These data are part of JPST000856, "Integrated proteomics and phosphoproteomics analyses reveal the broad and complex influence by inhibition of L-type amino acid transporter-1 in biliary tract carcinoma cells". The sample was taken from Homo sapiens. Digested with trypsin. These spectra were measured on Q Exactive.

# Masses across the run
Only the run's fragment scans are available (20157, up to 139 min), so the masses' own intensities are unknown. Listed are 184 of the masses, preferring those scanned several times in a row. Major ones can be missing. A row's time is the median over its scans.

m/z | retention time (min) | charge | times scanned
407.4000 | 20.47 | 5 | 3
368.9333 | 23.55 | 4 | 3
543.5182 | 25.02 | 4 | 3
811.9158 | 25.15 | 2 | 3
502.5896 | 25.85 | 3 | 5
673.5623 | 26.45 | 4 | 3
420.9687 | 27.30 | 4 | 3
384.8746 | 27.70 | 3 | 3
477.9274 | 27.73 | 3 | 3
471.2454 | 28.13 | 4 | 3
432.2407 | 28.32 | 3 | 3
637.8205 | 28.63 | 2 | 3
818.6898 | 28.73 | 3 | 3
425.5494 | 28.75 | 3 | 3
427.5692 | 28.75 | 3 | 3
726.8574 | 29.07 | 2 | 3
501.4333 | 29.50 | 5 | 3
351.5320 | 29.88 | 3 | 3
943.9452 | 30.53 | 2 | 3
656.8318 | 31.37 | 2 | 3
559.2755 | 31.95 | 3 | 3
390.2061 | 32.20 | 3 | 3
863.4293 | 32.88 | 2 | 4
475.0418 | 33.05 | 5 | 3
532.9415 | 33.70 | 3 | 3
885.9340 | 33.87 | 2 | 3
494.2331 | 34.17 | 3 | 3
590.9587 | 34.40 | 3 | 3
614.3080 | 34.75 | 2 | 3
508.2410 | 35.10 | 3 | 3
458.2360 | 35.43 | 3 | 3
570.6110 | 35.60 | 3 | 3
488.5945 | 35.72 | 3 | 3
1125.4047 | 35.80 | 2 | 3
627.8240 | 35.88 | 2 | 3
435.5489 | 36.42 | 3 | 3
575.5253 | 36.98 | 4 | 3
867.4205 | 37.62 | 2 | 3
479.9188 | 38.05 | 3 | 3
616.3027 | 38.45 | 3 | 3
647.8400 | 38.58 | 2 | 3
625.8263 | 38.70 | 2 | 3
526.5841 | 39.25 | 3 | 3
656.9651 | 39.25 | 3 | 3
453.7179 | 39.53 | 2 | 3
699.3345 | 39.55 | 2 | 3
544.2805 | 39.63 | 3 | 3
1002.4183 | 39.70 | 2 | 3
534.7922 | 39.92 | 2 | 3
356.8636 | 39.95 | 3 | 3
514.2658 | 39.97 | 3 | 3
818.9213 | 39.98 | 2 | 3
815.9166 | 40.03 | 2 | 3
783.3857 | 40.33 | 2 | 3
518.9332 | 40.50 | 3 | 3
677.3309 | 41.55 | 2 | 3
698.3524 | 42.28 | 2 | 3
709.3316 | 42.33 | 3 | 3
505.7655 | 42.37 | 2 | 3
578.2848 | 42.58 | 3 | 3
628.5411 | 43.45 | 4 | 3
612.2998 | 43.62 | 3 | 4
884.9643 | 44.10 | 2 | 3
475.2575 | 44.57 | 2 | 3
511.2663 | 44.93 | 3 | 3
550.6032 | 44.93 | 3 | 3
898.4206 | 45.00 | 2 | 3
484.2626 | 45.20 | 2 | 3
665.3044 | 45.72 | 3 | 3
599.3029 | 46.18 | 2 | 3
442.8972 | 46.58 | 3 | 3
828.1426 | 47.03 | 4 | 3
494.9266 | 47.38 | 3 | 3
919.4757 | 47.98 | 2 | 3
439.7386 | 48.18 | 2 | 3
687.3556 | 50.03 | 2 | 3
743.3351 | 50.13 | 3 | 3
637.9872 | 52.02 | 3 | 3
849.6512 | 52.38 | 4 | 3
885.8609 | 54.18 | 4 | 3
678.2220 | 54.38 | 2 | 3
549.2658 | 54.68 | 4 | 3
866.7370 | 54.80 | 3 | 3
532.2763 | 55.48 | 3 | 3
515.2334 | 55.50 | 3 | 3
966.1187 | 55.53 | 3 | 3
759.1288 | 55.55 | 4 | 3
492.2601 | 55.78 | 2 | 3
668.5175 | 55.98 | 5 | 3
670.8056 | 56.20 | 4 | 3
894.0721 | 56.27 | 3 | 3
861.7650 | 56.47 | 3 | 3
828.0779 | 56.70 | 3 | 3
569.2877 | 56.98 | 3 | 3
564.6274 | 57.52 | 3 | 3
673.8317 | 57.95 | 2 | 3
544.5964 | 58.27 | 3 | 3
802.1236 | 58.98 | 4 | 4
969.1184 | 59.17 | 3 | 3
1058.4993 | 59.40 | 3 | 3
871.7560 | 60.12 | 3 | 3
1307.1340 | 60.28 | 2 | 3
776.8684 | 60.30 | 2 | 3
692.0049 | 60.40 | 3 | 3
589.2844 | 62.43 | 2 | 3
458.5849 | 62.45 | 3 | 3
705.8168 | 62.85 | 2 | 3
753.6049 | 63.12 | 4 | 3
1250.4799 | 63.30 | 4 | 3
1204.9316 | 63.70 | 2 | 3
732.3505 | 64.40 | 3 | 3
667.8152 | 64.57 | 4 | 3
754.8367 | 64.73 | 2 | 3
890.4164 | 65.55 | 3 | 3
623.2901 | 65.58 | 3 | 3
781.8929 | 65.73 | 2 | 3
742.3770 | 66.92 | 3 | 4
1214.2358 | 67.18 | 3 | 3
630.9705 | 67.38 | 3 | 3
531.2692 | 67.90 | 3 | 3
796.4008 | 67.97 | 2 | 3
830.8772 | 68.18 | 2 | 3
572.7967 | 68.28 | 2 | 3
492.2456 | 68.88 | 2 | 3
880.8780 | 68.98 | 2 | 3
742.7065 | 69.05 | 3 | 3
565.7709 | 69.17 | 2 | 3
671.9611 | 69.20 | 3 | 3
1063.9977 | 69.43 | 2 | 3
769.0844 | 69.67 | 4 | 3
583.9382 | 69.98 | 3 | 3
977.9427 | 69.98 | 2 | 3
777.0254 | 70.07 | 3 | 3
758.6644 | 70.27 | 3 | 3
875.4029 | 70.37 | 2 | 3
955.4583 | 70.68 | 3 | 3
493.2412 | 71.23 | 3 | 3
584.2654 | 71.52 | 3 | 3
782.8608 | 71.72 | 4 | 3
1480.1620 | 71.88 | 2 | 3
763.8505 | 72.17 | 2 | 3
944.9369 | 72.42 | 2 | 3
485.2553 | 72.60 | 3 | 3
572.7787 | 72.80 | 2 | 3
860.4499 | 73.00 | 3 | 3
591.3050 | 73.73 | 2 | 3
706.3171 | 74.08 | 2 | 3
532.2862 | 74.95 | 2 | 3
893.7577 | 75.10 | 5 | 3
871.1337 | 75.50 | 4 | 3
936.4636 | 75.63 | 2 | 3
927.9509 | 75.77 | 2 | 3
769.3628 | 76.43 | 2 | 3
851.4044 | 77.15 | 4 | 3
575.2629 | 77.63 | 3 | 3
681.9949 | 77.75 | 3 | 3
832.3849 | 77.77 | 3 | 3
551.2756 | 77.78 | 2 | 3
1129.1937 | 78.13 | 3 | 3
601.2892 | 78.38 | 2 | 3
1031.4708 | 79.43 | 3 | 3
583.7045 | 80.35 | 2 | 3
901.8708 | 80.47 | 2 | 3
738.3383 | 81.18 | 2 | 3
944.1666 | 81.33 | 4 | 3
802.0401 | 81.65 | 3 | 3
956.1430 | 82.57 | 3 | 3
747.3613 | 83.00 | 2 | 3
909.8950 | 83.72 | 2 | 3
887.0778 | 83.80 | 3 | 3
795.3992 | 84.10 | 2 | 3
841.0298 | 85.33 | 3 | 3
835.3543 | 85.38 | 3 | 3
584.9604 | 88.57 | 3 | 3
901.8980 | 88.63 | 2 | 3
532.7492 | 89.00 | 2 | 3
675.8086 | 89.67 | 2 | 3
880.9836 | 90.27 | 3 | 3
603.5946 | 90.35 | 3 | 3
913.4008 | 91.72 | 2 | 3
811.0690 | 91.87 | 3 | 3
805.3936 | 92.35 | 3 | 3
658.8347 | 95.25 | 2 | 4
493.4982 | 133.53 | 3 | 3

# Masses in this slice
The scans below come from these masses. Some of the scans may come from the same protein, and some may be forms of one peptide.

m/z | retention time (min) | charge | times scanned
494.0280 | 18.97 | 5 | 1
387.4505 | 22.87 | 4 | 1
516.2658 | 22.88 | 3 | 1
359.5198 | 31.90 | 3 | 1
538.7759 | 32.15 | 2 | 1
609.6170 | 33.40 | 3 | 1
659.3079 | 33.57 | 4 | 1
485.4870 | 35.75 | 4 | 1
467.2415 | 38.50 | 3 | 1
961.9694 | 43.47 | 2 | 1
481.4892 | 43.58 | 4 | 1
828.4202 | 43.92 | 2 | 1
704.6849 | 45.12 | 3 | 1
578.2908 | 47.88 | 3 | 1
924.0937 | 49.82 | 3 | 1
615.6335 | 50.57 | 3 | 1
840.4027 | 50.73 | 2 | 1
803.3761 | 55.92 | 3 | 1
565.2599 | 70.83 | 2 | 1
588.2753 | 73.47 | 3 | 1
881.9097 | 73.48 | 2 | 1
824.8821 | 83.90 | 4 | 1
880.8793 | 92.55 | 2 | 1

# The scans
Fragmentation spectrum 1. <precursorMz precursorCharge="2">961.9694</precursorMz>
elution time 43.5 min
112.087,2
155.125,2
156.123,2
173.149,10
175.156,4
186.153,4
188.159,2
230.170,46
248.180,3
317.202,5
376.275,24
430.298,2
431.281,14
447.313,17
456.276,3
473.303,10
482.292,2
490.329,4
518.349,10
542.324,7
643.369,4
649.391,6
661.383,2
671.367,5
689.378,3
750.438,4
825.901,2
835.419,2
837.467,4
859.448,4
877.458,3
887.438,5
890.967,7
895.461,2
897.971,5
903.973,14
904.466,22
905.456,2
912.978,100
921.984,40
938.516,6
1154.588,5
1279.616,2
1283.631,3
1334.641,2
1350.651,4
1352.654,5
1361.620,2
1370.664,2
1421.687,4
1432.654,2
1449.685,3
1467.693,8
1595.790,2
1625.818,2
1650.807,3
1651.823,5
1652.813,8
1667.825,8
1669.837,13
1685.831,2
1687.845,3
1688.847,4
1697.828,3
Ion assignments:
| m/z | ion |
|---|---|
| 376.275 | y1 +K[TMT6plex] |
| 447.313 | y2 +A |
| 518.349 | y3 +A |
| 649.391 | y4 +M |
| 750.438 | y5 +T |
| 837.467 | y6 +S |
| 938.516 | y7 +T |
| 1154.588 | y9 +SE |
| 1283.631 | y10 +E |
| 317.202 | b1 +[TMT6plex]-S |
| 473.303 | b2 +R |
| 1352.654 | y11-98 |
| 456.276 | b2-17 |
| 542.324 | b3-98 |
| 671.367 | b4-98 |
| 887.438 | b6-98 |
| 1449.685 | b12-98 |
| 912.978 | prec-98^2 |
| 112.087 | R-17 immonium |
| 230.170 | intact tag |
Sequence: [TMT6plex]-SRS[Phospho]ESETSTMAAK[TMT6plex]
Probability correct: 95%
Source protein: Protein ARK2N (ARK2N, Q96B23)

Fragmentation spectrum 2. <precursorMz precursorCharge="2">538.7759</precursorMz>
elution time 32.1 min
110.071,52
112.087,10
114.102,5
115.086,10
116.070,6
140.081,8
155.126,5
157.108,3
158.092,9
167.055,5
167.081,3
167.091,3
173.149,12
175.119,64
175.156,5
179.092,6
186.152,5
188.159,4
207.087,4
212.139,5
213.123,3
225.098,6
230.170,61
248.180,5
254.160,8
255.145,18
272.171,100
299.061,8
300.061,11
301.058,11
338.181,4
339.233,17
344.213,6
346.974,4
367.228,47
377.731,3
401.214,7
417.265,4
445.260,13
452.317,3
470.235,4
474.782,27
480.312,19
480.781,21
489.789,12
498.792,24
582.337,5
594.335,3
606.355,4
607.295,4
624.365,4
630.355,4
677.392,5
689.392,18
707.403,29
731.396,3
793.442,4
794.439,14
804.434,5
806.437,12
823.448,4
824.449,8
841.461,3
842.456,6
Ion assignments:
| m/z | ion |
|---|---|
| 175.119 | y1 +R |
| 272.171 | y2 +P |
| 367.228 | b1 +[TMT6plex]-H |
| 480.312 | b2 +L |
| 624.365 | b4 +GS |
| 157.108 | y1-18 |
| 158.092 | y1-17 |
| 254.160 | y2-18 |
| 255.145 | y2-17 |
| 606.355 | b4-18 |
| 707.403 | b5-98 |
| 339.233 | a1 |
| 452.317 | a2 |
| 489.789 | prec-98^2 |
| 110.071 | H immonium |
| 112.087 | R-17 immonium |
| 230.170 | intact tag |
Sequence: [TMT6plex]-HLGST[Phospho]PR
Probability correct: 98%
Source protein: Pre-mRNA-splicing factor ATP-dependent RNA helicase PRP16 (DHX38, Q92620)

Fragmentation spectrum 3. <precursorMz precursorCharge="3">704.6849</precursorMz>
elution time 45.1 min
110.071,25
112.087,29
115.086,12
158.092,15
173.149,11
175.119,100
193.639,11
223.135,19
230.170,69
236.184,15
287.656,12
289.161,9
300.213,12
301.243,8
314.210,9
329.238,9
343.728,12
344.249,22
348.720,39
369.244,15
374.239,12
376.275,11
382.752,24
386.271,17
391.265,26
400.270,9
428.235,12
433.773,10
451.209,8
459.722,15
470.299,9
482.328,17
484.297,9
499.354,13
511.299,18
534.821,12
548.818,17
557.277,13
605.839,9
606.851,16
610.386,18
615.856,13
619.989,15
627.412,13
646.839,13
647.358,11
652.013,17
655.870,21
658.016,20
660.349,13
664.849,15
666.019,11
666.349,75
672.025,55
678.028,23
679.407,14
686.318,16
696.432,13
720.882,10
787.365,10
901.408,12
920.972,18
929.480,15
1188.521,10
Ion assignments:
| m/z | ion |
|---|---|
| 175.119 | y1 +R |
| 223.135 | y3^2 +NR |
| 287.656 | y4^2 +E |
| 459.722 | y7^2 +NTE |
| 386.271 | b1 +[TMT6plex]-R |
| 193.639 | b1^2 |
| 499.354 | b2 +L |
| 627.412 | b3 +Q |
| 314.210 | b3^2 |
| 158.092 | y1-17 |
| 428.235 | y3-17 |
| 557.277 | y4-17 |
| 686.318 | y5-17 |
| 787.365 | y6-17 |
| 901.408 | y7-17 |
| 451.209 | y7-17^2 |
| 1188.521 | y10-17 |
| 482.328 | b2-17 |
| 610.386 | b3-17 |
| 696.432 | b4-98 |
| 348.720 | b4-98^2 |
| 433.773 | b6-98^2 |
| 484.297 | b7-98^2 |
| 548.818 | b8-98^2 |
| 605.839 | b9-98^2 |
| 720.882 | b11-98^2 |
| 672.025 | prec-98^3 |
| 112.087 | R-17 immonium |
| 230.170 | intact tag |
Sequence: [TMT6plex]-RLQS[Phospho]IGTENTEENRR
Probability correct: 99%
Source protein: Fructose-bisphosphate aldolase A (ALDOA, P04075)

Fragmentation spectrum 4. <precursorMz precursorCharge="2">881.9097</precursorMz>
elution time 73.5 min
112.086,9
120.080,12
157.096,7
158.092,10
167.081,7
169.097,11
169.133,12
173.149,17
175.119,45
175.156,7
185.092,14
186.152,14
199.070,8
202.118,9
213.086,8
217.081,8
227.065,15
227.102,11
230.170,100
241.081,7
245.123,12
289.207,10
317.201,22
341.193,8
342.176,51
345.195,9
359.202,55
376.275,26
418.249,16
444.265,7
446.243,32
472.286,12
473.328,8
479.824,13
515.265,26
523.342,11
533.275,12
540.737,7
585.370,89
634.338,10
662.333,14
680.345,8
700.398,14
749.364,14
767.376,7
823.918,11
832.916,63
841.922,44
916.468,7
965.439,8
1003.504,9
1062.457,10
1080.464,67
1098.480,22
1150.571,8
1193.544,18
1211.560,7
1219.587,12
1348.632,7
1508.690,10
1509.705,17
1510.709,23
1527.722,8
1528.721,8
Ion assignments:
| m/z | ion |
|---|---|
| 175.119 | y1 +R |
| 359.202 | y3 +PS |
| 472.286 | y4 +I |
| 585.370 | y5 +L |
| 700.398 | y6 +D |
| 916.468 | y8 +SE |
| 317.201 | b1 +[TMT6plex]-S |
| 446.243 | b2 +E |
| 533.275 | b3 +S |
| 680.345 | b4 +F |
| 158.092 | y1-17 |
| 245.123 | y2-17 |
| 341.193 | y3-18 |
| 342.176 | y3-17 |
| 1219.587 | y11-98 |
| 1348.632 | y12-98 |
| 515.265 | b3-18 |
| 662.333 | b4-18 |
| 749.364 | b5-98 |
| 965.439 | b7-98 |
| 1080.464 | b8-98 |
| 1193.544 | b9-98 |
| 289.207 | a1 |
| 418.249 | a2 |
| 832.916 | prec-98^2 |
| 157.096 | int(PS-28) |
| 167.081 | int(PS-18) |
| 185.092 | int(PS) |
| 199.070 | int(ES-18) |
| 217.081 | int(ES) |
| 112.086 | R-17 immonium |
| 120.080 | F immonium |
| 230.170 | intact tag |
Sequence: [TMT6plex]-SESFS[Phospho]SEDLIPSR
Probability correct: 45%
Alternatives: [TMT6plex]-SES[Phospho]FSSEDLIPSR (35%); [TMT6plex]-SESFSS[Phospho]EDLIPSR (20%)
Positional isomers that this scan does not fully resolve.
Source protein: Protein Daple (CCDC88C, Q9P219)

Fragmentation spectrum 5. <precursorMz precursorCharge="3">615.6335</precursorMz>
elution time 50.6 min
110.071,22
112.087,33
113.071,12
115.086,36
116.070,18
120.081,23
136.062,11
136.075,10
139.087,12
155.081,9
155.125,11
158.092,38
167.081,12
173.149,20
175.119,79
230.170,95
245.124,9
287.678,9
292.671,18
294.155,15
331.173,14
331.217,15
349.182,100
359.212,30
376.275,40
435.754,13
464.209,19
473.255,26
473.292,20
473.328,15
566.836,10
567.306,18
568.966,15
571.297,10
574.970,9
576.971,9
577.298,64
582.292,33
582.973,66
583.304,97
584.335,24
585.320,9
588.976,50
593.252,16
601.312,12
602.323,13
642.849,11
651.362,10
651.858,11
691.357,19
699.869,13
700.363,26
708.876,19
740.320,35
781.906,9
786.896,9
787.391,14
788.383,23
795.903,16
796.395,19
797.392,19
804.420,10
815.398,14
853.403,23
Ion assignments:
| m/z | ion |
|---|---|
| 175.119 | y1 +R |
| 349.182 | y3 +SS |
| 464.209 | y4 +D |
| 593.252 | y5 +E |
| 740.320 | y6 +F |
| 853.403 | y7 +L |
| 582.292 | y10^2 +PGR |
| 359.212 | b1 +[TMT6plex]-E |
| 158.092 | y1-17 |
| 245.124 | y2-17 |
| 331.173 | y3-18 |
| 584.335 | b3-98 |
| 292.671 | b3-98^2 |
| 699.869 | b10-98^2 |
| 786.896 | b12-98^2 |
| 331.217 | a1 |
| 582.973 | prec-98^3 |
| 112.087 | R-17 immonium |
| 120.081 | F immonium |
| 230.170 | intact tag |
| 583.304 | prec-98^3 13C |
| 787.391 | b12-98^2 13C |
Sequence: [TMT6plex]-ERS[Phospho]PGRLFEDSSR
Probability correct: 99%
Source protein: Isoform 4 of Citron Rho-interacting kinase (CIT, O14578-4) (or a close relative)

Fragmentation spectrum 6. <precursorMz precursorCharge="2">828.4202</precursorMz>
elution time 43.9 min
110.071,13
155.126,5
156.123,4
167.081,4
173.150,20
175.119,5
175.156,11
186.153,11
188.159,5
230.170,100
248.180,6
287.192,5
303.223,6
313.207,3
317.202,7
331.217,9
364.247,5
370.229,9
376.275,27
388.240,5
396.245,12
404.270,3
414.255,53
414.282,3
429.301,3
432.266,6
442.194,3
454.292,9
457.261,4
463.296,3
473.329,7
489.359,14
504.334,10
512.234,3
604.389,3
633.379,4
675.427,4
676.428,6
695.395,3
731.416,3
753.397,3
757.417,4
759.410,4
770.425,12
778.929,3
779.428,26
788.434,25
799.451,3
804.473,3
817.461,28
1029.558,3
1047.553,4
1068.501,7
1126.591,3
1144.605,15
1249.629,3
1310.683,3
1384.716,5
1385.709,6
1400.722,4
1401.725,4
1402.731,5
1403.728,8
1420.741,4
Ion assignments:
| m/z | ion |
|---|---|
| 376.275 | y1 +K[TMT6plex] |
| 504.334 | y2 +Q |
| 633.379 | y3 +E |
| 817.461 | y5 +PS |
| 331.217 | b1 +[TMT6plex]-T |
| 432.266 | b2 +T |
| 799.451 | y5-18 |
| 1126.591 | y8-98 |
| 414.255 | b2-18 |
| 303.223 | a1 |
| 404.270 | a2 |
| 779.428 | prec-98^2 |
| 442.194 | int(PSEQ) |
| 230.170 | intact tag |
Sequence: [TMT6plex]-TTPT[Phospho]Q[Deamidated]PSEQK[TMT6plex]
Probability correct: 45%
Alternatives: [TMT6plex]-TT[Phospho]PTQPSEQK[TMT6plex] isolated at M+1 (30%); [TMT6plex]-TTPT[Phospho]QPSEQK[TMT6plex] isolated at M+1 (10%)
Source protein: SR-related and CTD-associated factor 4 (SCAF4, O95104)

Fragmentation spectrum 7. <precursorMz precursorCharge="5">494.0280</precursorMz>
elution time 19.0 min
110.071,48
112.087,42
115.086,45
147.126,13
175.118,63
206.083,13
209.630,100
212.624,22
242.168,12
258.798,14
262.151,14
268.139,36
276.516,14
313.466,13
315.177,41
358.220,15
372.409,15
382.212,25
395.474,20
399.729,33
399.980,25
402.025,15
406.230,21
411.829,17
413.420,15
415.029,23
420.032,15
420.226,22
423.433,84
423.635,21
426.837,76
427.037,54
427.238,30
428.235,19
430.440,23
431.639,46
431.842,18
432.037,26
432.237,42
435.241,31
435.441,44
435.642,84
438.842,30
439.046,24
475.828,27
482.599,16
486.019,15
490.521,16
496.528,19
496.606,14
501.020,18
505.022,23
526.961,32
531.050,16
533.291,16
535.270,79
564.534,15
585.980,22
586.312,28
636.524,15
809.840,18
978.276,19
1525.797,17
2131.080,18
Ion assignments: none
Sequence: unidentified

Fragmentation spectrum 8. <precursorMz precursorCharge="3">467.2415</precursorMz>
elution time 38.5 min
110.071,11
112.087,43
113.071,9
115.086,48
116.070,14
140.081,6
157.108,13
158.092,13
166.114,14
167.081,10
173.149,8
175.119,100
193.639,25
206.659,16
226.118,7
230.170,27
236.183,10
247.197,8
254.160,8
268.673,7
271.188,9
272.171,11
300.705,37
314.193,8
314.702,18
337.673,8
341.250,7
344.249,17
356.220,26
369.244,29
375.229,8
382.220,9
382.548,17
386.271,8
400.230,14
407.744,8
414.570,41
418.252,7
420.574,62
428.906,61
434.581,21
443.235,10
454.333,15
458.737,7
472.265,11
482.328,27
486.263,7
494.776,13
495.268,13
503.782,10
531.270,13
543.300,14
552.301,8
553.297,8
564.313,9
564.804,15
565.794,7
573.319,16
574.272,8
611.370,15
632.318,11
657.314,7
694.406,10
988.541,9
Ion assignments:
| m/z | ion |
|---|---|
| 175.119 | y1 +R |
| 166.114 | y2^2 +R |
| 386.271 | b1 +[TMT6plex]-R |
| 193.639 | b1^2 |
| 314.702 | b3^2 +LE |
| 157.108 | y1-18 |
| 158.092 | y1-17 |
| 314.193 | y2-17 |
| 443.235 | y3-17 |
| 574.272 | y4-17 |
| 337.673 | y5-98^2 |
| 458.737 | y7-98^2 |
| 482.328 | b2-17 |
| 611.370 | b3-17 |
| 356.220 | b4-98^2 |
| 486.263 | b6-98^2 |
| 564.313 | b7-98^2 |
| 434.581 | prec-98^3 |
| 112.087 | R-17 immonium |
| 230.170 | intact tag |
Sequence: [TMT6plex]-RLET[Phospho]MERR
Probability correct: 99%
Source protein: Isoform 4 of Citron Rho-interacting kinase (CIT, O14578-4)

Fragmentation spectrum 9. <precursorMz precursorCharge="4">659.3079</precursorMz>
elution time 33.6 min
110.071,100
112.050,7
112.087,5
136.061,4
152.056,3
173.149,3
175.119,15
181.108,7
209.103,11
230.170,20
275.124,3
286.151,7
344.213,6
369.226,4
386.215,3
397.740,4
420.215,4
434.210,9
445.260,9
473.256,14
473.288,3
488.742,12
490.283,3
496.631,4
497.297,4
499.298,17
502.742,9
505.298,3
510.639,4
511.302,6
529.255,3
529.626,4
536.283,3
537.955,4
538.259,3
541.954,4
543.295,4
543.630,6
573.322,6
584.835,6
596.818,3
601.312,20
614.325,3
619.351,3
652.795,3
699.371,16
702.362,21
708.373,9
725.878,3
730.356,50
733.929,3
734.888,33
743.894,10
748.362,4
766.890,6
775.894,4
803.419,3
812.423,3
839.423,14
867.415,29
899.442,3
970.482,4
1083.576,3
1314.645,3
Ion assignments:
| m/z | ion |
|---|---|
| 175.119 | y1 +R |
| 344.213 | b1 +[TMT6plex]-N |
| 473.256 | b2 +E |
| 601.312 | b3 +Q |
| 730.356 | b4 +E |
| 867.415 | b5 +H |
| 434.210 | b5^2 |
| 502.742 | b6^2 +H |
| 538.259 | b7^2 +A |
| 652.795 | b10^2 +GGD |
| 286.151 | y2-17 |
| 386.215 | y3-64 |
| 499.298 | y4-64 |
| 614.325 | y5-64 |
| 766.890 | y12-98^2 |
| 529.255 | b7-18^2 |
| 445.260 | a2 |
| 573.322 | a3 |
| 702.362 | a4 |
| 839.423 | a5 |
| 181.108 | int(HA-28) |
| 209.103 | int(HA) |
| 275.124 | int(HH) |
| 473.288 | int(K[TMT6plex]D) |
| 110.071 | H immonium |
| 112.087 | R-17 immonium |
| 230.170 | intact tag |
Sequence: [TMT6plex]-NEQEHHAGGDS[Phospho]QK[TMT6plex]DIM[Oxidation]QR
Probability correct: 99%
Source protein: N-acetylgalactosaminyltransferase 7 (GALNT7, Q86SF2)

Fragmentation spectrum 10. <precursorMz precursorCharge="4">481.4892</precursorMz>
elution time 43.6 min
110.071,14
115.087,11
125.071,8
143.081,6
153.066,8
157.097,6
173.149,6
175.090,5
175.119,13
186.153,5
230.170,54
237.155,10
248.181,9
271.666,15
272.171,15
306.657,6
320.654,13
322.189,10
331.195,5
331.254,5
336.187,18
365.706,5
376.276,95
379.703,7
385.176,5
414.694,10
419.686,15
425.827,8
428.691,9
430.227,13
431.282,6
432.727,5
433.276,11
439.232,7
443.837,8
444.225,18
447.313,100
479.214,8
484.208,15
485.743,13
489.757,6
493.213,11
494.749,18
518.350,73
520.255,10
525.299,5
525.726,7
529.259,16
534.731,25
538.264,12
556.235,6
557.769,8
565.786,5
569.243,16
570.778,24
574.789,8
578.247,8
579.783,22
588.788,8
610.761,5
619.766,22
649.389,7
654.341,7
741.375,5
Same neutral mass as scan 1, at another charge and at about the same time. Shared peaks include that scan's y1, y2, y3 and y4.
Ion assignments:
| m/z | ion |
|---|---|
| 376.276 | y1 +K[TMT6plex] |
| 447.313 | y2 +A |
| 518.350 | y3 +A |
| 649.389 | y4 +M |
| 237.155 | b2^2 +[TMT6plex]-SR |
| 320.654 | b3^2 +S[Phospho] |
| 385.176 | b4^2 +E |
| 428.691 | b5^2 +S |
| 493.213 | b6^2 +E |
| 271.666 | b3-98^2 |
| 336.187 | b4-98^2 |
| 379.703 | b5-98^2 |
| 419.686 | b5-18^2 |
| 444.225 | b6-98^2 |
| 484.208 | b6-18^2 |
| 494.749 | b7-98^2 |
| 534.731 | b7-18^2 |
| 538.264 | b8-98^2 |
| 578.247 | b8-18^2 |
| 588.788 | b9-98^2 |
| 115.087 | int(AA-28) |
| 143.081 | int(AA) |
| 230.170 | intact tag |
Sequence: [TMT6plex]-SRS[Phospho]ESETSTMAAK[TMT6plex]
Probability correct: 70%
Alternatives: [TMT6plex]-S[Phospho]RSESETSTMAAK[TMT6plex] (25%)
Positional isomers that this scan does not fully resolve.
Source protein: Protein ARK2N (ARK2N, Q96B23)

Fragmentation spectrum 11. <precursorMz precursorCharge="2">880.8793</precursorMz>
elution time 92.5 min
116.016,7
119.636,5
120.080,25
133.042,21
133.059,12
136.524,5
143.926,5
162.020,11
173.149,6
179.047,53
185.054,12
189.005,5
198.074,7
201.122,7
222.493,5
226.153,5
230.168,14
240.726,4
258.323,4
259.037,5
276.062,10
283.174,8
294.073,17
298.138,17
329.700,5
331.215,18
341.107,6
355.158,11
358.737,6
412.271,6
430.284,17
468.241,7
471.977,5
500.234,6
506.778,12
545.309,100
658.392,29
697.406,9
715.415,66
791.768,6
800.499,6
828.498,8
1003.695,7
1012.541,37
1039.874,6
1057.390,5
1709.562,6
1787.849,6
Ion assignments:
| m/z | ion |
|---|---|
| 179.047 | y1 +C[Carbamidomethyl] |
| 294.073 | y2 +D |
| 331.215 | b1 +[TMT6plex]-T |
| 430.284 | b2 +V |
| 545.309 | b3 +D |
| 658.392 | b4 +L |
| 715.415 | b5 +G |
| 828.498 | b6 +I |
| 276.062 | y2-18 |
| 412.271 | b2-18 |
| 697.406 | b5-18 |
| 1012.541 | b8-98 |
| 800.499 | a6 |
| 133.042 | C(cam) immonium |
| 230.168 | intact tag |
Sequence: [TMT6plex]-TVDLGIS[Phospho]DLEDDC[Carbamidomethyl]
Probability correct: 99%
Source protein: ATP-dependent RNA helicase DDX55 (DDX55, Q8NHQ9)

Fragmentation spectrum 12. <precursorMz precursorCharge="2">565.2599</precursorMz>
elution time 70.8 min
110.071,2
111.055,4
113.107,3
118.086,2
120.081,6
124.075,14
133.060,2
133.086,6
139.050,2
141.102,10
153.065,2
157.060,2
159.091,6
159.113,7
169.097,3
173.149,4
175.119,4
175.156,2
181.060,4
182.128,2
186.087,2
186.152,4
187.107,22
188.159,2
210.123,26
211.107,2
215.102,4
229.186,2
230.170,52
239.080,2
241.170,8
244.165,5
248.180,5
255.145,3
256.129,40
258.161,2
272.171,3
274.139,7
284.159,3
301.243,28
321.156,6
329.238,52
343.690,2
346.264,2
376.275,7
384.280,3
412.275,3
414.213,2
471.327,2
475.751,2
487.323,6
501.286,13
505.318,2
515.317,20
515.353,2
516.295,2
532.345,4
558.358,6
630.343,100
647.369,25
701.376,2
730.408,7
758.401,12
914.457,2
Ion assignments:
| m/z | ion |
|---|---|
| 118.086 | y1 +V |
| 329.238 | b1 +[TMT6plex]-V |
| 515.317 | b2 +W |
| 630.343 | b3 +D |
| 758.401 | b4 +Q |
| 187.107 | y2-18 |
| 274.139 | y3-98 |
| 914.457 | b6-98 |
| 301.243 | a1 |
| 487.323 | a2 |
| 730.408 | a4 |
| 159.091 | W immonium |
| 230.170 | intact tag |
Sequence: [TMT6plex]-VWDQS[Phospho]SV
Probability correct: 60%
Alternatives: [TMT6plex]-VWDQSS[Phospho]V (35%)
Positional isomers that this scan does not fully resolve.
Source protein: Isoform 4 of Citron Rho-interacting kinase (CIT, O14578-4) (or a close relative)

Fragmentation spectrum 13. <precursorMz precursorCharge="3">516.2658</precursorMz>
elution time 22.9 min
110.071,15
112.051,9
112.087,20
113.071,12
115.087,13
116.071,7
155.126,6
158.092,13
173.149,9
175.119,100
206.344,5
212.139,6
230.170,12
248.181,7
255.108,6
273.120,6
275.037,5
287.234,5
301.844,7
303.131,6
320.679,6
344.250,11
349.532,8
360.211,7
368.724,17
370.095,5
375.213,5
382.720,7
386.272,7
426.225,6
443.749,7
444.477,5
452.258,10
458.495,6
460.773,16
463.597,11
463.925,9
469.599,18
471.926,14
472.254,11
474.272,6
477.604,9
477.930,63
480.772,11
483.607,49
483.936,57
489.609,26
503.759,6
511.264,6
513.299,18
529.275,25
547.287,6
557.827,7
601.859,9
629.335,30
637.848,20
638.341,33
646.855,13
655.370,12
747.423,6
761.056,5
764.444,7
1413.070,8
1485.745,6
Ion assignments:
| m/z | ion |
|---|---|
| 175.119 | y1 +R |
| 386.272 | b1 +[TMT6plex]-R |
| 764.444 | b5 |
| 382.720 | b5^2 |
| 460.773 | b6^2 +R |
| 629.335 | b9^2 +GS[Phospho]L |
| 158.092 | y1-17 |
| 273.120 | y2-17 |
| 472.254 | y4-98 |
| 529.275 | y5-98 |
| 503.759 | y9-98^2 |
| 513.299 | b3-17 |
| 747.423 | b5-17 |
| 452.258 | b6-17^2 |
| 480.772 | b7-17^2 |
| 637.848 | b10-98^2 |
| 483.607 | prec-98^3 |
| 110.071 | H immonium |
| 112.087 | R-17 immonium |
| 230.170 | intact tag |
Sequence: [TMT6plex]-RGSPHRGS[Phospho]LDR
Probability correct: 99%
Source protein: Protein Daple (CCDC88C, Q9P219)

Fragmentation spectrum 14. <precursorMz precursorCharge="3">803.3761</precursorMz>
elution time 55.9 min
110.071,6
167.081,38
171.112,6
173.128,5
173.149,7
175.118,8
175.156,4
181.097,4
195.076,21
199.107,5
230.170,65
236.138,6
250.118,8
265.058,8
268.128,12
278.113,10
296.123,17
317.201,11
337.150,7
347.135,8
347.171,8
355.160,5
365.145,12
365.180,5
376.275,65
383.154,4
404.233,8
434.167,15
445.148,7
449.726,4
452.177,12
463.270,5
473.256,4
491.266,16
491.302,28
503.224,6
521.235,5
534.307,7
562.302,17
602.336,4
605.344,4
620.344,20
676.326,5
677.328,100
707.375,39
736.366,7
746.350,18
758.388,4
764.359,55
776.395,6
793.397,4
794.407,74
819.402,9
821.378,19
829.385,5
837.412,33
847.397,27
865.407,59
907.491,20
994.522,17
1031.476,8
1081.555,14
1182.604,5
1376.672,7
Ion assignments:
| m/z | ion |
|---|---|
| 376.275 | y1 +K[TMT6plex] |
| 491.302 | y2 +D |
| 620.344 | y3 +E |
| 707.375 | y4 +S |
| 794.407 | y5 +S |
| 907.491 | y6 +L |
| 994.522 | y7 +S |
| 1081.555 | y8 +S |
| 1182.604 | y9 +T |
| 317.201 | b1 +[TMT6plex]-S |
| 404.233 | b2 +S |
| 491.266 | b3 +S |
| 562.302 | b4 +A |
| 677.328 | b5 +D |
| 764.359 | b6 +S |
| 865.407 | b7 +T |
| 602.336 | y3-18 |
| 776.395 | y5-18 |
| 473.256 | b3-18 |
| 746.350 | b6-18 |
| 847.397 | b7-18 |
| 1031.476 | b9-98 |
| 463.270 | a3 |
| 534.307 | a4 |
| 736.366 | a6 |
| 837.412 | a7 |
| 171.112 | int(TP-28) |
| 181.097 | int(TP-18) |
| 199.107 | int(TP) |
| 265.058 | int(PS[Phospho]) |
| 230.170 | intact tag |
Sequence: [TMT6plex]-SSSADSTPS[Phospho]PTSSLSSEDK[TMT6plex]
Probability correct: 98%
Source protein: Protein Daple (CCDC88C, Q9P219)

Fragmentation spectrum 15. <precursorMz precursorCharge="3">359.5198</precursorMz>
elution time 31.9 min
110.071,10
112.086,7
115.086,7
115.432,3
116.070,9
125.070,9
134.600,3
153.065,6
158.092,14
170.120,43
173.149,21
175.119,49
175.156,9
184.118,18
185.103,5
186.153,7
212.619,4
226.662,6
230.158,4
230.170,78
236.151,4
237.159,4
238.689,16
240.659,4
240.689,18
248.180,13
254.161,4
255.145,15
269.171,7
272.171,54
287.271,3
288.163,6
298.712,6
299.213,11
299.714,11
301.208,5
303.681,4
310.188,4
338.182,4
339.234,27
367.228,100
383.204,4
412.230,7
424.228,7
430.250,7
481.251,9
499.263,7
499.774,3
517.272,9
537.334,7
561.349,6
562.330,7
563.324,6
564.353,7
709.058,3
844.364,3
The same neutral mass as scan 2, at another charge and at about the same time. A modification may sit on another residue here, which would move the fragments between the two sites. Shared peaks include that scan's b1, y1 and y2.
Ion assignments:
| m/z | ion |
|---|---|
| 175.119 | y1 +R |
| 272.171 | y2 +P |
| 367.228 | b1 +[TMT6plex]-H |
| 184.118 | b1^2 |
| 240.659 | b2^2 +L |
| 537.334 | b3 +G |
| 269.171 | b3^2 |
| 158.092 | y1-17 |
| 254.161 | y2-18 |
| 255.145 | y2-17 |
| 499.263 | y5-98 |
| 303.681 | b4-98^2 |
| 339.234 | a1 |
| 110.071 | H immonium |
| 112.086 | R-17 immonium |
| 230.170 | intact tag |
Sequence: [TMT6plex]-HLGS[Phospho]TPR
Probability correct: 75%
Alternatives: [TMT6plex]-HLGST[Phospho]PR (20%)
Positional isomers that this scan does not fully resolve.
Source protein: Pre-mRNA-splicing factor ATP-dependent RNA helicase PRP16 (DHX38, Q92620)

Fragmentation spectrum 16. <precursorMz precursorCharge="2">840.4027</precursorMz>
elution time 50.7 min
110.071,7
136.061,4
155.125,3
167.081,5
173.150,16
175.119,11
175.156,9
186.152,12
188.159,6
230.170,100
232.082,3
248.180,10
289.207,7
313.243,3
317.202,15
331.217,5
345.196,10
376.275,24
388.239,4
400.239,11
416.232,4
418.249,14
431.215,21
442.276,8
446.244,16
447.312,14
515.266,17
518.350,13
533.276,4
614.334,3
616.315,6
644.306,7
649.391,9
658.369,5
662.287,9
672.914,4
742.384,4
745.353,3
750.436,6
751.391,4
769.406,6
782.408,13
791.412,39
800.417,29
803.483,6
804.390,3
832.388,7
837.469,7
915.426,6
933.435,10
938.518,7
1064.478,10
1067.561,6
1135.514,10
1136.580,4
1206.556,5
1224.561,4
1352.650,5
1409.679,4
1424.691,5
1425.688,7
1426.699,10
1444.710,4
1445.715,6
Compared with scan 1, the neutral mass is about 243.13 Da lighter. Recurring here: that scan's b1, y1, y2, y3, y4, y5, y6 and y7.
Ion assignments:
| m/z | ion |
|---|---|
| 376.275 | y1 +K[TMT6plex] |
| 447.312 | y2 +A |
| 518.350 | y3 +A |
| 649.391 | y4 +M |
| 750.436 | y5 +T |
| 837.469 | y6 +S |
| 938.518 | y7 +T |
| 1067.561 | y8 +E |
| 317.202 | b1 +[TMT6plex]-S |
| 446.244 | b2 +E |
| 1136.580 | y9-98 |
| 515.266 | b3-98 |
| 644.306 | b4-98 |
| 745.353 | b5-98 |
| 832.388 | b6-98 |
| 933.435 | b7-98 |
| 1064.478 | b8-98 |
| 1135.514 | b9-98 |
| 1206.556 | b10-98 |
| 289.207 | a1 |
| 418.249 | a2 |
| 791.412 | prec-98^2 |
| 230.170 | intact tag |
Sequence: [TMT6plex]-SES[Phospho]ETSTMAAK[TMT6plex]
Probability correct: 98%
Source protein: Protein ARK2N (ARK2N, Q96B23)

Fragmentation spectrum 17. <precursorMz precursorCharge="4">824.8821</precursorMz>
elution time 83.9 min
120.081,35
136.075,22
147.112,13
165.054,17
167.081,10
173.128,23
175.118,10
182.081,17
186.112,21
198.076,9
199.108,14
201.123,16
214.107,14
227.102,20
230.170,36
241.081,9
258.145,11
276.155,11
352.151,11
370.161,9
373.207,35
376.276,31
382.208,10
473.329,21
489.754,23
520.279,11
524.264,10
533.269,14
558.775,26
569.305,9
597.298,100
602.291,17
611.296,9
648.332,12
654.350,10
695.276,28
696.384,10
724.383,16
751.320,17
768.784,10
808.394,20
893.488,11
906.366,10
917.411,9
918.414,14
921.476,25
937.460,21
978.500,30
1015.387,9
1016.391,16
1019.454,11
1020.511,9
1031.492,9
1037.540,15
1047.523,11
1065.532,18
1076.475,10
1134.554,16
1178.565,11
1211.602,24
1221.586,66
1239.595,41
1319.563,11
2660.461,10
Ion assignments: none
Sequence: unknown

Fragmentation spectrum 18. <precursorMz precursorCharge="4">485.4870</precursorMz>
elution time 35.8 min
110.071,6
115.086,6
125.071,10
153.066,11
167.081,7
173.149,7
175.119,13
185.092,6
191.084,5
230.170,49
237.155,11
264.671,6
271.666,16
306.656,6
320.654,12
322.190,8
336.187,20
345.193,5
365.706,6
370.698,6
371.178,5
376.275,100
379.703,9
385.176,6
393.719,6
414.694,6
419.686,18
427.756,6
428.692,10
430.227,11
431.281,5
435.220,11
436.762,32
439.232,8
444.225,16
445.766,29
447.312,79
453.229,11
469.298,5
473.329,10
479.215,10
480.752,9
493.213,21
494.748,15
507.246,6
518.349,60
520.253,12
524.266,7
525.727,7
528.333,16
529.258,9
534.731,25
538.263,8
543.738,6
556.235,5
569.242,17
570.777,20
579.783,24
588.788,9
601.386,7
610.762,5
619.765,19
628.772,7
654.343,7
Compared with scan 1, this peptide measures about 15.99 Da heavier. Shared peaks include that scan's y1, y2 and y3.
Ion assignments:
| m/z | ion |
|---|---|
| 376.275 | y1 +K[TMT6plex] |
| 447.312 | y2 +A |
| 518.349 | y3 +A |
| 237.155 | b2^2 +[TMT6plex]-SR |
| 320.654 | b3^2 +S[Phospho] |
| 385.176 | b4^2 +E |
| 428.692 | b5^2 +S |
| 493.213 | b6^2 +E |
| 543.738 | b7^2 +T |
| 601.386 | y4-64 |
| 271.666 | b3-98^2 |
| 336.187 | b4-98^2 |
| 379.703 | b5-98^2 |
| 419.686 | b5-18^2 |
| 444.225 | b6-98^2 |
| 494.748 | b7-98^2 |
| 534.731 | b7-18^2 |
| 538.263 | b8-98^2 |
| 588.788 | b9-98^2 |
| 628.772 | b9-18^2 |
| 230.170 | intact tag |
Sequence: [TMT6plex]-SRS[Phospho]ESETSTM[Oxidation]AAK[TMT6plex]
Probability correct: 70%
Alternatives: [TMT6plex]-S[Phospho]RSESETSTM[Oxidation]AAK[TMT6plex] (25%)
Positional isomers that this scan does not fully resolve.
Source protein: Protein ARK2N (ARK2N, Q96B23)

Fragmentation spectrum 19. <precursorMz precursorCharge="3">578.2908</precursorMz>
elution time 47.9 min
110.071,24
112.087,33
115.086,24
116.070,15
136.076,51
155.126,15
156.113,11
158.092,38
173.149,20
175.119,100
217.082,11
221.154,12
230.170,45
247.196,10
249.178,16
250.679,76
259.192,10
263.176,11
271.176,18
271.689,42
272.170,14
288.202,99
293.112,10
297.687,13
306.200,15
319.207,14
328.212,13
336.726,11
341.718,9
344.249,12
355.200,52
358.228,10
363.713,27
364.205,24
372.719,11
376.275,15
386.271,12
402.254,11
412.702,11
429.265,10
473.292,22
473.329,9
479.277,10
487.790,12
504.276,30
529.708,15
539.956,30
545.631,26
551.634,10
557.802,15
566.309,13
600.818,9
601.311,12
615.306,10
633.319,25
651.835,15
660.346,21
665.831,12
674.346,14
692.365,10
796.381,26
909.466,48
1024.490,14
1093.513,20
Ion assignments:
| m/z | ion |
|---|---|
| 175.119 | y1 +R |
| 288.202 | y2 +L |
| 504.276 | y4 +SE |
| 633.319 | y5 +E |
| 796.381 | y6 +Y |
| 909.466 | y7 +L |
| 1024.490 | y8 +D |
| 386.271 | b1 +[TMT6plex]-R |
| 271.689 | b2^2 +R |
| 412.702 | b4^2 +S[Phospho]D |
| 158.092 | y1-17 |
| 271.176 | y2-17 |
| 1093.513 | y9-98 |
| 263.176 | b2-17^2 |
| 306.200 | b3-98^2 |
| 363.713 | b4-98^2 |
| 566.309 | b7-98^2 |
| 674.346 | b9-98^2 |
| 545.631 | prec-98^3 |
| 217.082 | int(ES) |
| 293.112 | int(YE) |
| 112.087 | R-17 immonium |
| 136.076 | Y immonium |
| 230.170 | intact tag |
Sequence: [TMT6plex]-RRS[Phospho]DLYESELR
Probability correct: 99%
Source protein: Isoform 4 of Citron Rho-interacting kinase (CIT, O14578-4) (or a close relative)

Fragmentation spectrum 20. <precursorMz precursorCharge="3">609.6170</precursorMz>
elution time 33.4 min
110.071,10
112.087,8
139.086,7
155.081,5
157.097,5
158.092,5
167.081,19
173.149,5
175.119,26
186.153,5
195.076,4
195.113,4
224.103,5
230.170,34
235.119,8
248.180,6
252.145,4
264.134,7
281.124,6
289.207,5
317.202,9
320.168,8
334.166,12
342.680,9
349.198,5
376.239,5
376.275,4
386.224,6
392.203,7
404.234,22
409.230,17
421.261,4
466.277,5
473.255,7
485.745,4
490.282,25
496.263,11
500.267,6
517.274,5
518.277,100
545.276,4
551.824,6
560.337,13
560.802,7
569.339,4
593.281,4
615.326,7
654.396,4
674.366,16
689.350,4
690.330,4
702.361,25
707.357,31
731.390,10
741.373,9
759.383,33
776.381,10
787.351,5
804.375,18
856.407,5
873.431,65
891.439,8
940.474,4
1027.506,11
Ion assignments:
| m/z | ion |
|---|---|
| 175.119 | y1 +R |
| 409.230 | y3 +PH |
| 496.263 | y4 +S |
| 707.357 | y6 +PN |
| 317.202 | b1 +[TMT6plex]-S |
| 404.234 | b2 +S |
| 518.277 | b3 +N |
| 615.326 | b4 +P |
| 702.361 | b5 +S |
| 759.383 | b6 +G |
| 158.092 | y1-17 |
| 392.203 | y3-17 |
| 593.281 | y5-17 |
| 689.350 | y6-18 |
| 690.330 | y6-17 |
| 776.381 | y7-98 |
| 873.431 | y8-98 |
| 485.745 | y9-98^2 |
| 1027.506 | y10-98 |
| 386.224 | b2-18 |
| 500.267 | b3-18 |
| 741.373 | b6-18 |
| 289.207 | a1 |
| 376.239 | a2 |
| 490.282 | a3 |
| 674.366 | a5 |
| 731.390 | a6 |
| 155.081 | int(GP) |
| 195.113 | int(PP) |
| 235.119 | int(PH) |
| 110.071 | H immonium |
| 112.087 | R-17 immonium |
| 230.170 | intact tag |
Sequence: [TMT6plex]-SSNPSGPPS[Phospho]PNSPHR
Probability correct: 99%
Source protein: Serine/threonine-protein kinase MRCK beta (CDC42BPB, Q9Y5S2)

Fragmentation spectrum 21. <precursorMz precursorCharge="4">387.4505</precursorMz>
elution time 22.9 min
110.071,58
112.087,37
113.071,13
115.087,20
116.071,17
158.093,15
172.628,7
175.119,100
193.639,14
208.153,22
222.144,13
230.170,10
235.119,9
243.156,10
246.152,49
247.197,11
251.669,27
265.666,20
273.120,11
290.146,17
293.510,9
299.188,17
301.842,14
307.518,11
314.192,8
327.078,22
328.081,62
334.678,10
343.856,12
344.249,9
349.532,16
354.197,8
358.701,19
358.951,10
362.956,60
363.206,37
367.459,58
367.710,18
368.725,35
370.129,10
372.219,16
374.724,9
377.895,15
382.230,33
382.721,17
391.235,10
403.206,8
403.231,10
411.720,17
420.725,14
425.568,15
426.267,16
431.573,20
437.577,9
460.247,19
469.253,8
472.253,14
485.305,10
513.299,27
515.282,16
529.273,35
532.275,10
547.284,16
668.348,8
Ion assignments:
| m/z | ion |
|---|---|
| 175.119 | y1 +R |
| 290.146 | y2 +D |
| 403.231 | y3 +L |
| 193.639 | b1^2 +[TMT6plex]-R |
| 265.666 | b3^2 +GS |
| 314.192 | b4^2 +P |
| 382.721 | b5^2 +H |
| 307.518 | b6^3 +R |
| 158.093 | y1-17 |
| 273.120 | y2-17 |
| 472.253 | y4-98 |
| 529.273 | y5-98 |
| 411.720 | y7-98^2 |
| 460.247 | y8-98^2 |
| 532.275 | y10-98^2 |
| 426.267 | b2-17 |
| 513.299 | b3-17 |
| 362.956 | prec-98^4 |
| 110.071 | H immonium |
| 112.087 | R-17 immonium |
| 230.170 | intact tag |
| 363.206 | prec-98^4 13C |
Sequence: [TMT6plex]-RGSPHRGS[Phospho]LDR
Probability correct: 98%
Source protein: Protein Daple (CCDC88C, Q9P219)

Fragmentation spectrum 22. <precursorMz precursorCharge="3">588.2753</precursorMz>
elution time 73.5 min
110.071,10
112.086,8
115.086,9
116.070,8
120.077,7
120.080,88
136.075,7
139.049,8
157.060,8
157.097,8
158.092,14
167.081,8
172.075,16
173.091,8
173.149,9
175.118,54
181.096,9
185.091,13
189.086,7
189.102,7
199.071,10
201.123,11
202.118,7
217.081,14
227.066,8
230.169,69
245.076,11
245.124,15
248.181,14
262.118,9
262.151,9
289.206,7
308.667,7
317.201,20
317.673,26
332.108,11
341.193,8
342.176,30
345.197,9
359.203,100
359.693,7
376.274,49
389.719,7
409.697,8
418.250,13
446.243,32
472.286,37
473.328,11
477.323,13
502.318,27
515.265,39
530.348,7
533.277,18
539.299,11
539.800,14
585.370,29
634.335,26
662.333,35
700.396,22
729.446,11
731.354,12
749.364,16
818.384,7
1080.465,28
Ion assignments:
| m/z | ion |
|---|---|
| 175.118 | y1 +R |
| 262.151 | y2 +S |
| 359.203 | y3 +P |
| 472.286 | y4 +I |
| 585.370 | y5 +L |
| 700.396 | y6 +D |
| 317.201 | b1 +[TMT6plex]-S |
| 446.243 | b2 +E |
| 533.277 | b3 +S |
| 158.092 | y1-17 |
| 245.124 | y2-17 |
| 341.193 | y3-18 |
| 342.176 | y3-17 |
| 515.265 | b3-18 |
| 662.333 | b4-18 |
| 749.364 | b5-98 |
| 1080.465 | b8-98 |
| 289.206 | a1 |
| 418.250 | a2 |
| 157.097 | int(PS-28) |
| 167.081 | int(PS-18) |
| 185.091 | int(PS) |
| 189.086 | int(ES-28) |
| 199.071 | int(ES-18) |
| 217.081 | int(ES) |
| 227.066 | int(ED-18) |
| 245.076 | int(ED) |
| 332.108 | int(SED) |
| 112.086 | R-17 immonium |
| 120.080 | F immonium |
| 230.169 | intact tag |
Sequence: [TMT6plex]-SESFS[Phospho]SEDLIPSR
Probability correct: 65%
Alternatives: [TMT6plex]-SESFSS[Phospho]EDLIPSR (25%); [TMT6plex]-SES[Phospho]FSSEDLIPSR (5%)
Positional isomers that this scan does not fully resolve.
Source protein: Protein Daple (CCDC88C, Q9P219)

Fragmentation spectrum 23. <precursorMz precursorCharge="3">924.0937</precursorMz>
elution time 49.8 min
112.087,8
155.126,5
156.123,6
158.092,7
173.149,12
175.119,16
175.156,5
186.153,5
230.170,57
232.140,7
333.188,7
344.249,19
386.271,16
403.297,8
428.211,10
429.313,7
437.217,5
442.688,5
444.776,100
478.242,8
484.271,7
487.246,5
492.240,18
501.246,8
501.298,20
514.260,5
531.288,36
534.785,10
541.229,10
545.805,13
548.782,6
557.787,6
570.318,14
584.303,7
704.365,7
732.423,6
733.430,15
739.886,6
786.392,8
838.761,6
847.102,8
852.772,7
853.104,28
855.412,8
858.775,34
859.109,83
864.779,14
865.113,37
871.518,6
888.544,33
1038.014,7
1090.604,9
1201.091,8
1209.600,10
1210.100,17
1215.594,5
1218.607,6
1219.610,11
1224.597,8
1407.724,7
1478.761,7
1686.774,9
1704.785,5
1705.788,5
Ion assignments:
| m/z | ion |
|---|---|
| 175.119 | y1 +R |
| 232.140 | y2 +G |
| 333.188 | y3 +T |
| 531.288 | y5 +PT |
| 888.544 | y6 +K[TMT6plex] |
| 444.776 | y6^2 |
| 1090.604 | y8 +SD |
| 545.805 | y8^2 |
| 1407.724 | y11 +STE |
| 704.365 | y11^2 |
| 1478.761 | y12 +A |
| 739.886 | y12^2 |
| 386.271 | b1 +[TMT6plex]-R |
| 501.298 | b2 +D |
| 442.688 | b5^2 +S[Phospho]SE |
| 158.092 | y1-17 |
| 514.260 | y5-17 |
| 871.518 | y6-17 |
| 484.271 | b2-17 |
| 570.318 | b3-98 |
| 786.392 | b5-98 |
| 541.229 | b7-98^2 |
| 112.087 | R-17 immonium |
| 230.170 | intact tag |
Sequence: [TMT6plex]-RDS[Phospho]SES[Phospho]QLASTESDK[TMT6plex]PTTGR
Probability correct: 70%
Alternatives: [TMT6plex]-RDSS[Phospho]ES[Phospho]QLASTESDK[TMT6plex]PTTGR (25%)
Positional isomers that this scan does not fully resolve.
Source protein: Protein ARK2N (ARK2N, Q96B23)

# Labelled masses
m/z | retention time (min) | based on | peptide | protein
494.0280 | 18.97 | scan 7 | no label | -
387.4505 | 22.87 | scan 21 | [TMT6plex]-RGSPHRGS[Phospho]LDR | CCDC88C
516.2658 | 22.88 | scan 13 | [TMT6plex]-RGSPHRGS[Phospho]LDR | CCDC88C
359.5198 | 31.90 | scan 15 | [TMT6plex]-HLGS[Phospho]TPR (site uncertain) | DHX38
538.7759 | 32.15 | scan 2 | [TMT6plex]-HLGST[Phospho]PR | DHX38
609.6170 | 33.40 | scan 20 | [TMT6plex]-SSNPSGPPS[Phospho]PNSPHR | CDC42BPB
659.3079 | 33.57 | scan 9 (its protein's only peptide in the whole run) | [TMT6plex]-NEQEHHAGGDS[Phospho]QK[TMT6plex]DIM[Oxidation]QR | GALNT7 (rests on one peptide)
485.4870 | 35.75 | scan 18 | [TMT6plex]-SRS[Phospho]ESETSTM[Oxidation]AAK[TMT6plex] (site uncertain) | ARK2N
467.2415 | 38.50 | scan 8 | [TMT6plex]-RLET[Phospho]MERR | CIT
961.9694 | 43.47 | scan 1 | [TMT6plex]-SRS[Phospho]ESETSTMAAK[TMT6plex] | ARK2N
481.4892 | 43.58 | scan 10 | [TMT6plex]-SRS[Phospho]ESETSTMAAK[TMT6plex] (site uncertain) | ARK2N
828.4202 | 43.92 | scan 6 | [TMT6plex]-TTPT[Phospho]Q[Deamidated]PSEQK[TMT6plex] (modification uncertain) | SCAF4
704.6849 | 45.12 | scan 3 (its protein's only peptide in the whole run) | [TMT6plex]-RLQS[Phospho]IGTENTEENRR | ALDOA (rests on one peptide)
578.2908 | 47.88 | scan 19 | [TMT6plex]-RRS[Phospho]DLYESELR | CIT (or a close relative)
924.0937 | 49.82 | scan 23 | [TMT6plex]-RDS[Phospho]SES[Phospho]QLASTESDK[TMT6plex]PTTGR (site uncertain) | ARK2N
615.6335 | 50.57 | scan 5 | [TMT6plex]-ERS[Phospho]PGRLFEDSSR | CIT (or a close relative)
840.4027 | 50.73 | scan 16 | [TMT6plex]-SES[Phospho]ETSTMAAK[TMT6plex] | ARK2N
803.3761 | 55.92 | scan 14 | [TMT6plex]-SSSADSTPS[Phospho]PTSSLSSEDK[TMT6plex] | CCDC88C
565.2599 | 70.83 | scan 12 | [TMT6plex]-VWDQS[Phospho]SV (site uncertain) | CIT (or a close relative)
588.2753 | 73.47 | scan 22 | [TMT6plex]-SESFS[Phospho]SEDLIPSR (site uncertain) | CCDC88C
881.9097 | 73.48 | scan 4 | [TMT6plex]-SESFS[Phospho]SEDLIPSR (site uncertain) | CCDC88C
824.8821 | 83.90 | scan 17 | no label | -
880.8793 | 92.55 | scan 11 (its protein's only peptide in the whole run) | [TMT6plex]-TVDLGIS[Phospho]DLEDDC[Carbamidomethyl] | DDX55 (rests on one peptide)

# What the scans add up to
- Scans 1, 10, 16, 18 and 23: 3 peptides of Protein ARK2N (ARK2N, Q96B23). These scans cover residues 64-83 and 143-155 of its 404 residues.
- Scans 4, 13, 14, 21 and 22: 3 peptides of Protein Daple (CCDC88C, Q9P219). These scans cover residues 231-249, 1489-1499 and 1599-1611 of its 2028 residues.
- Scans 5, 8, 12 and 19: 4 peptides of Isoform 4 of Citron Rho-interacting kinase (CIT, O14578-4). These scans cover residues 580-590, 706-713, 2033-2045 and 2063-2069 of its 2069 residues. 3 of the peptides could also come from a close relative.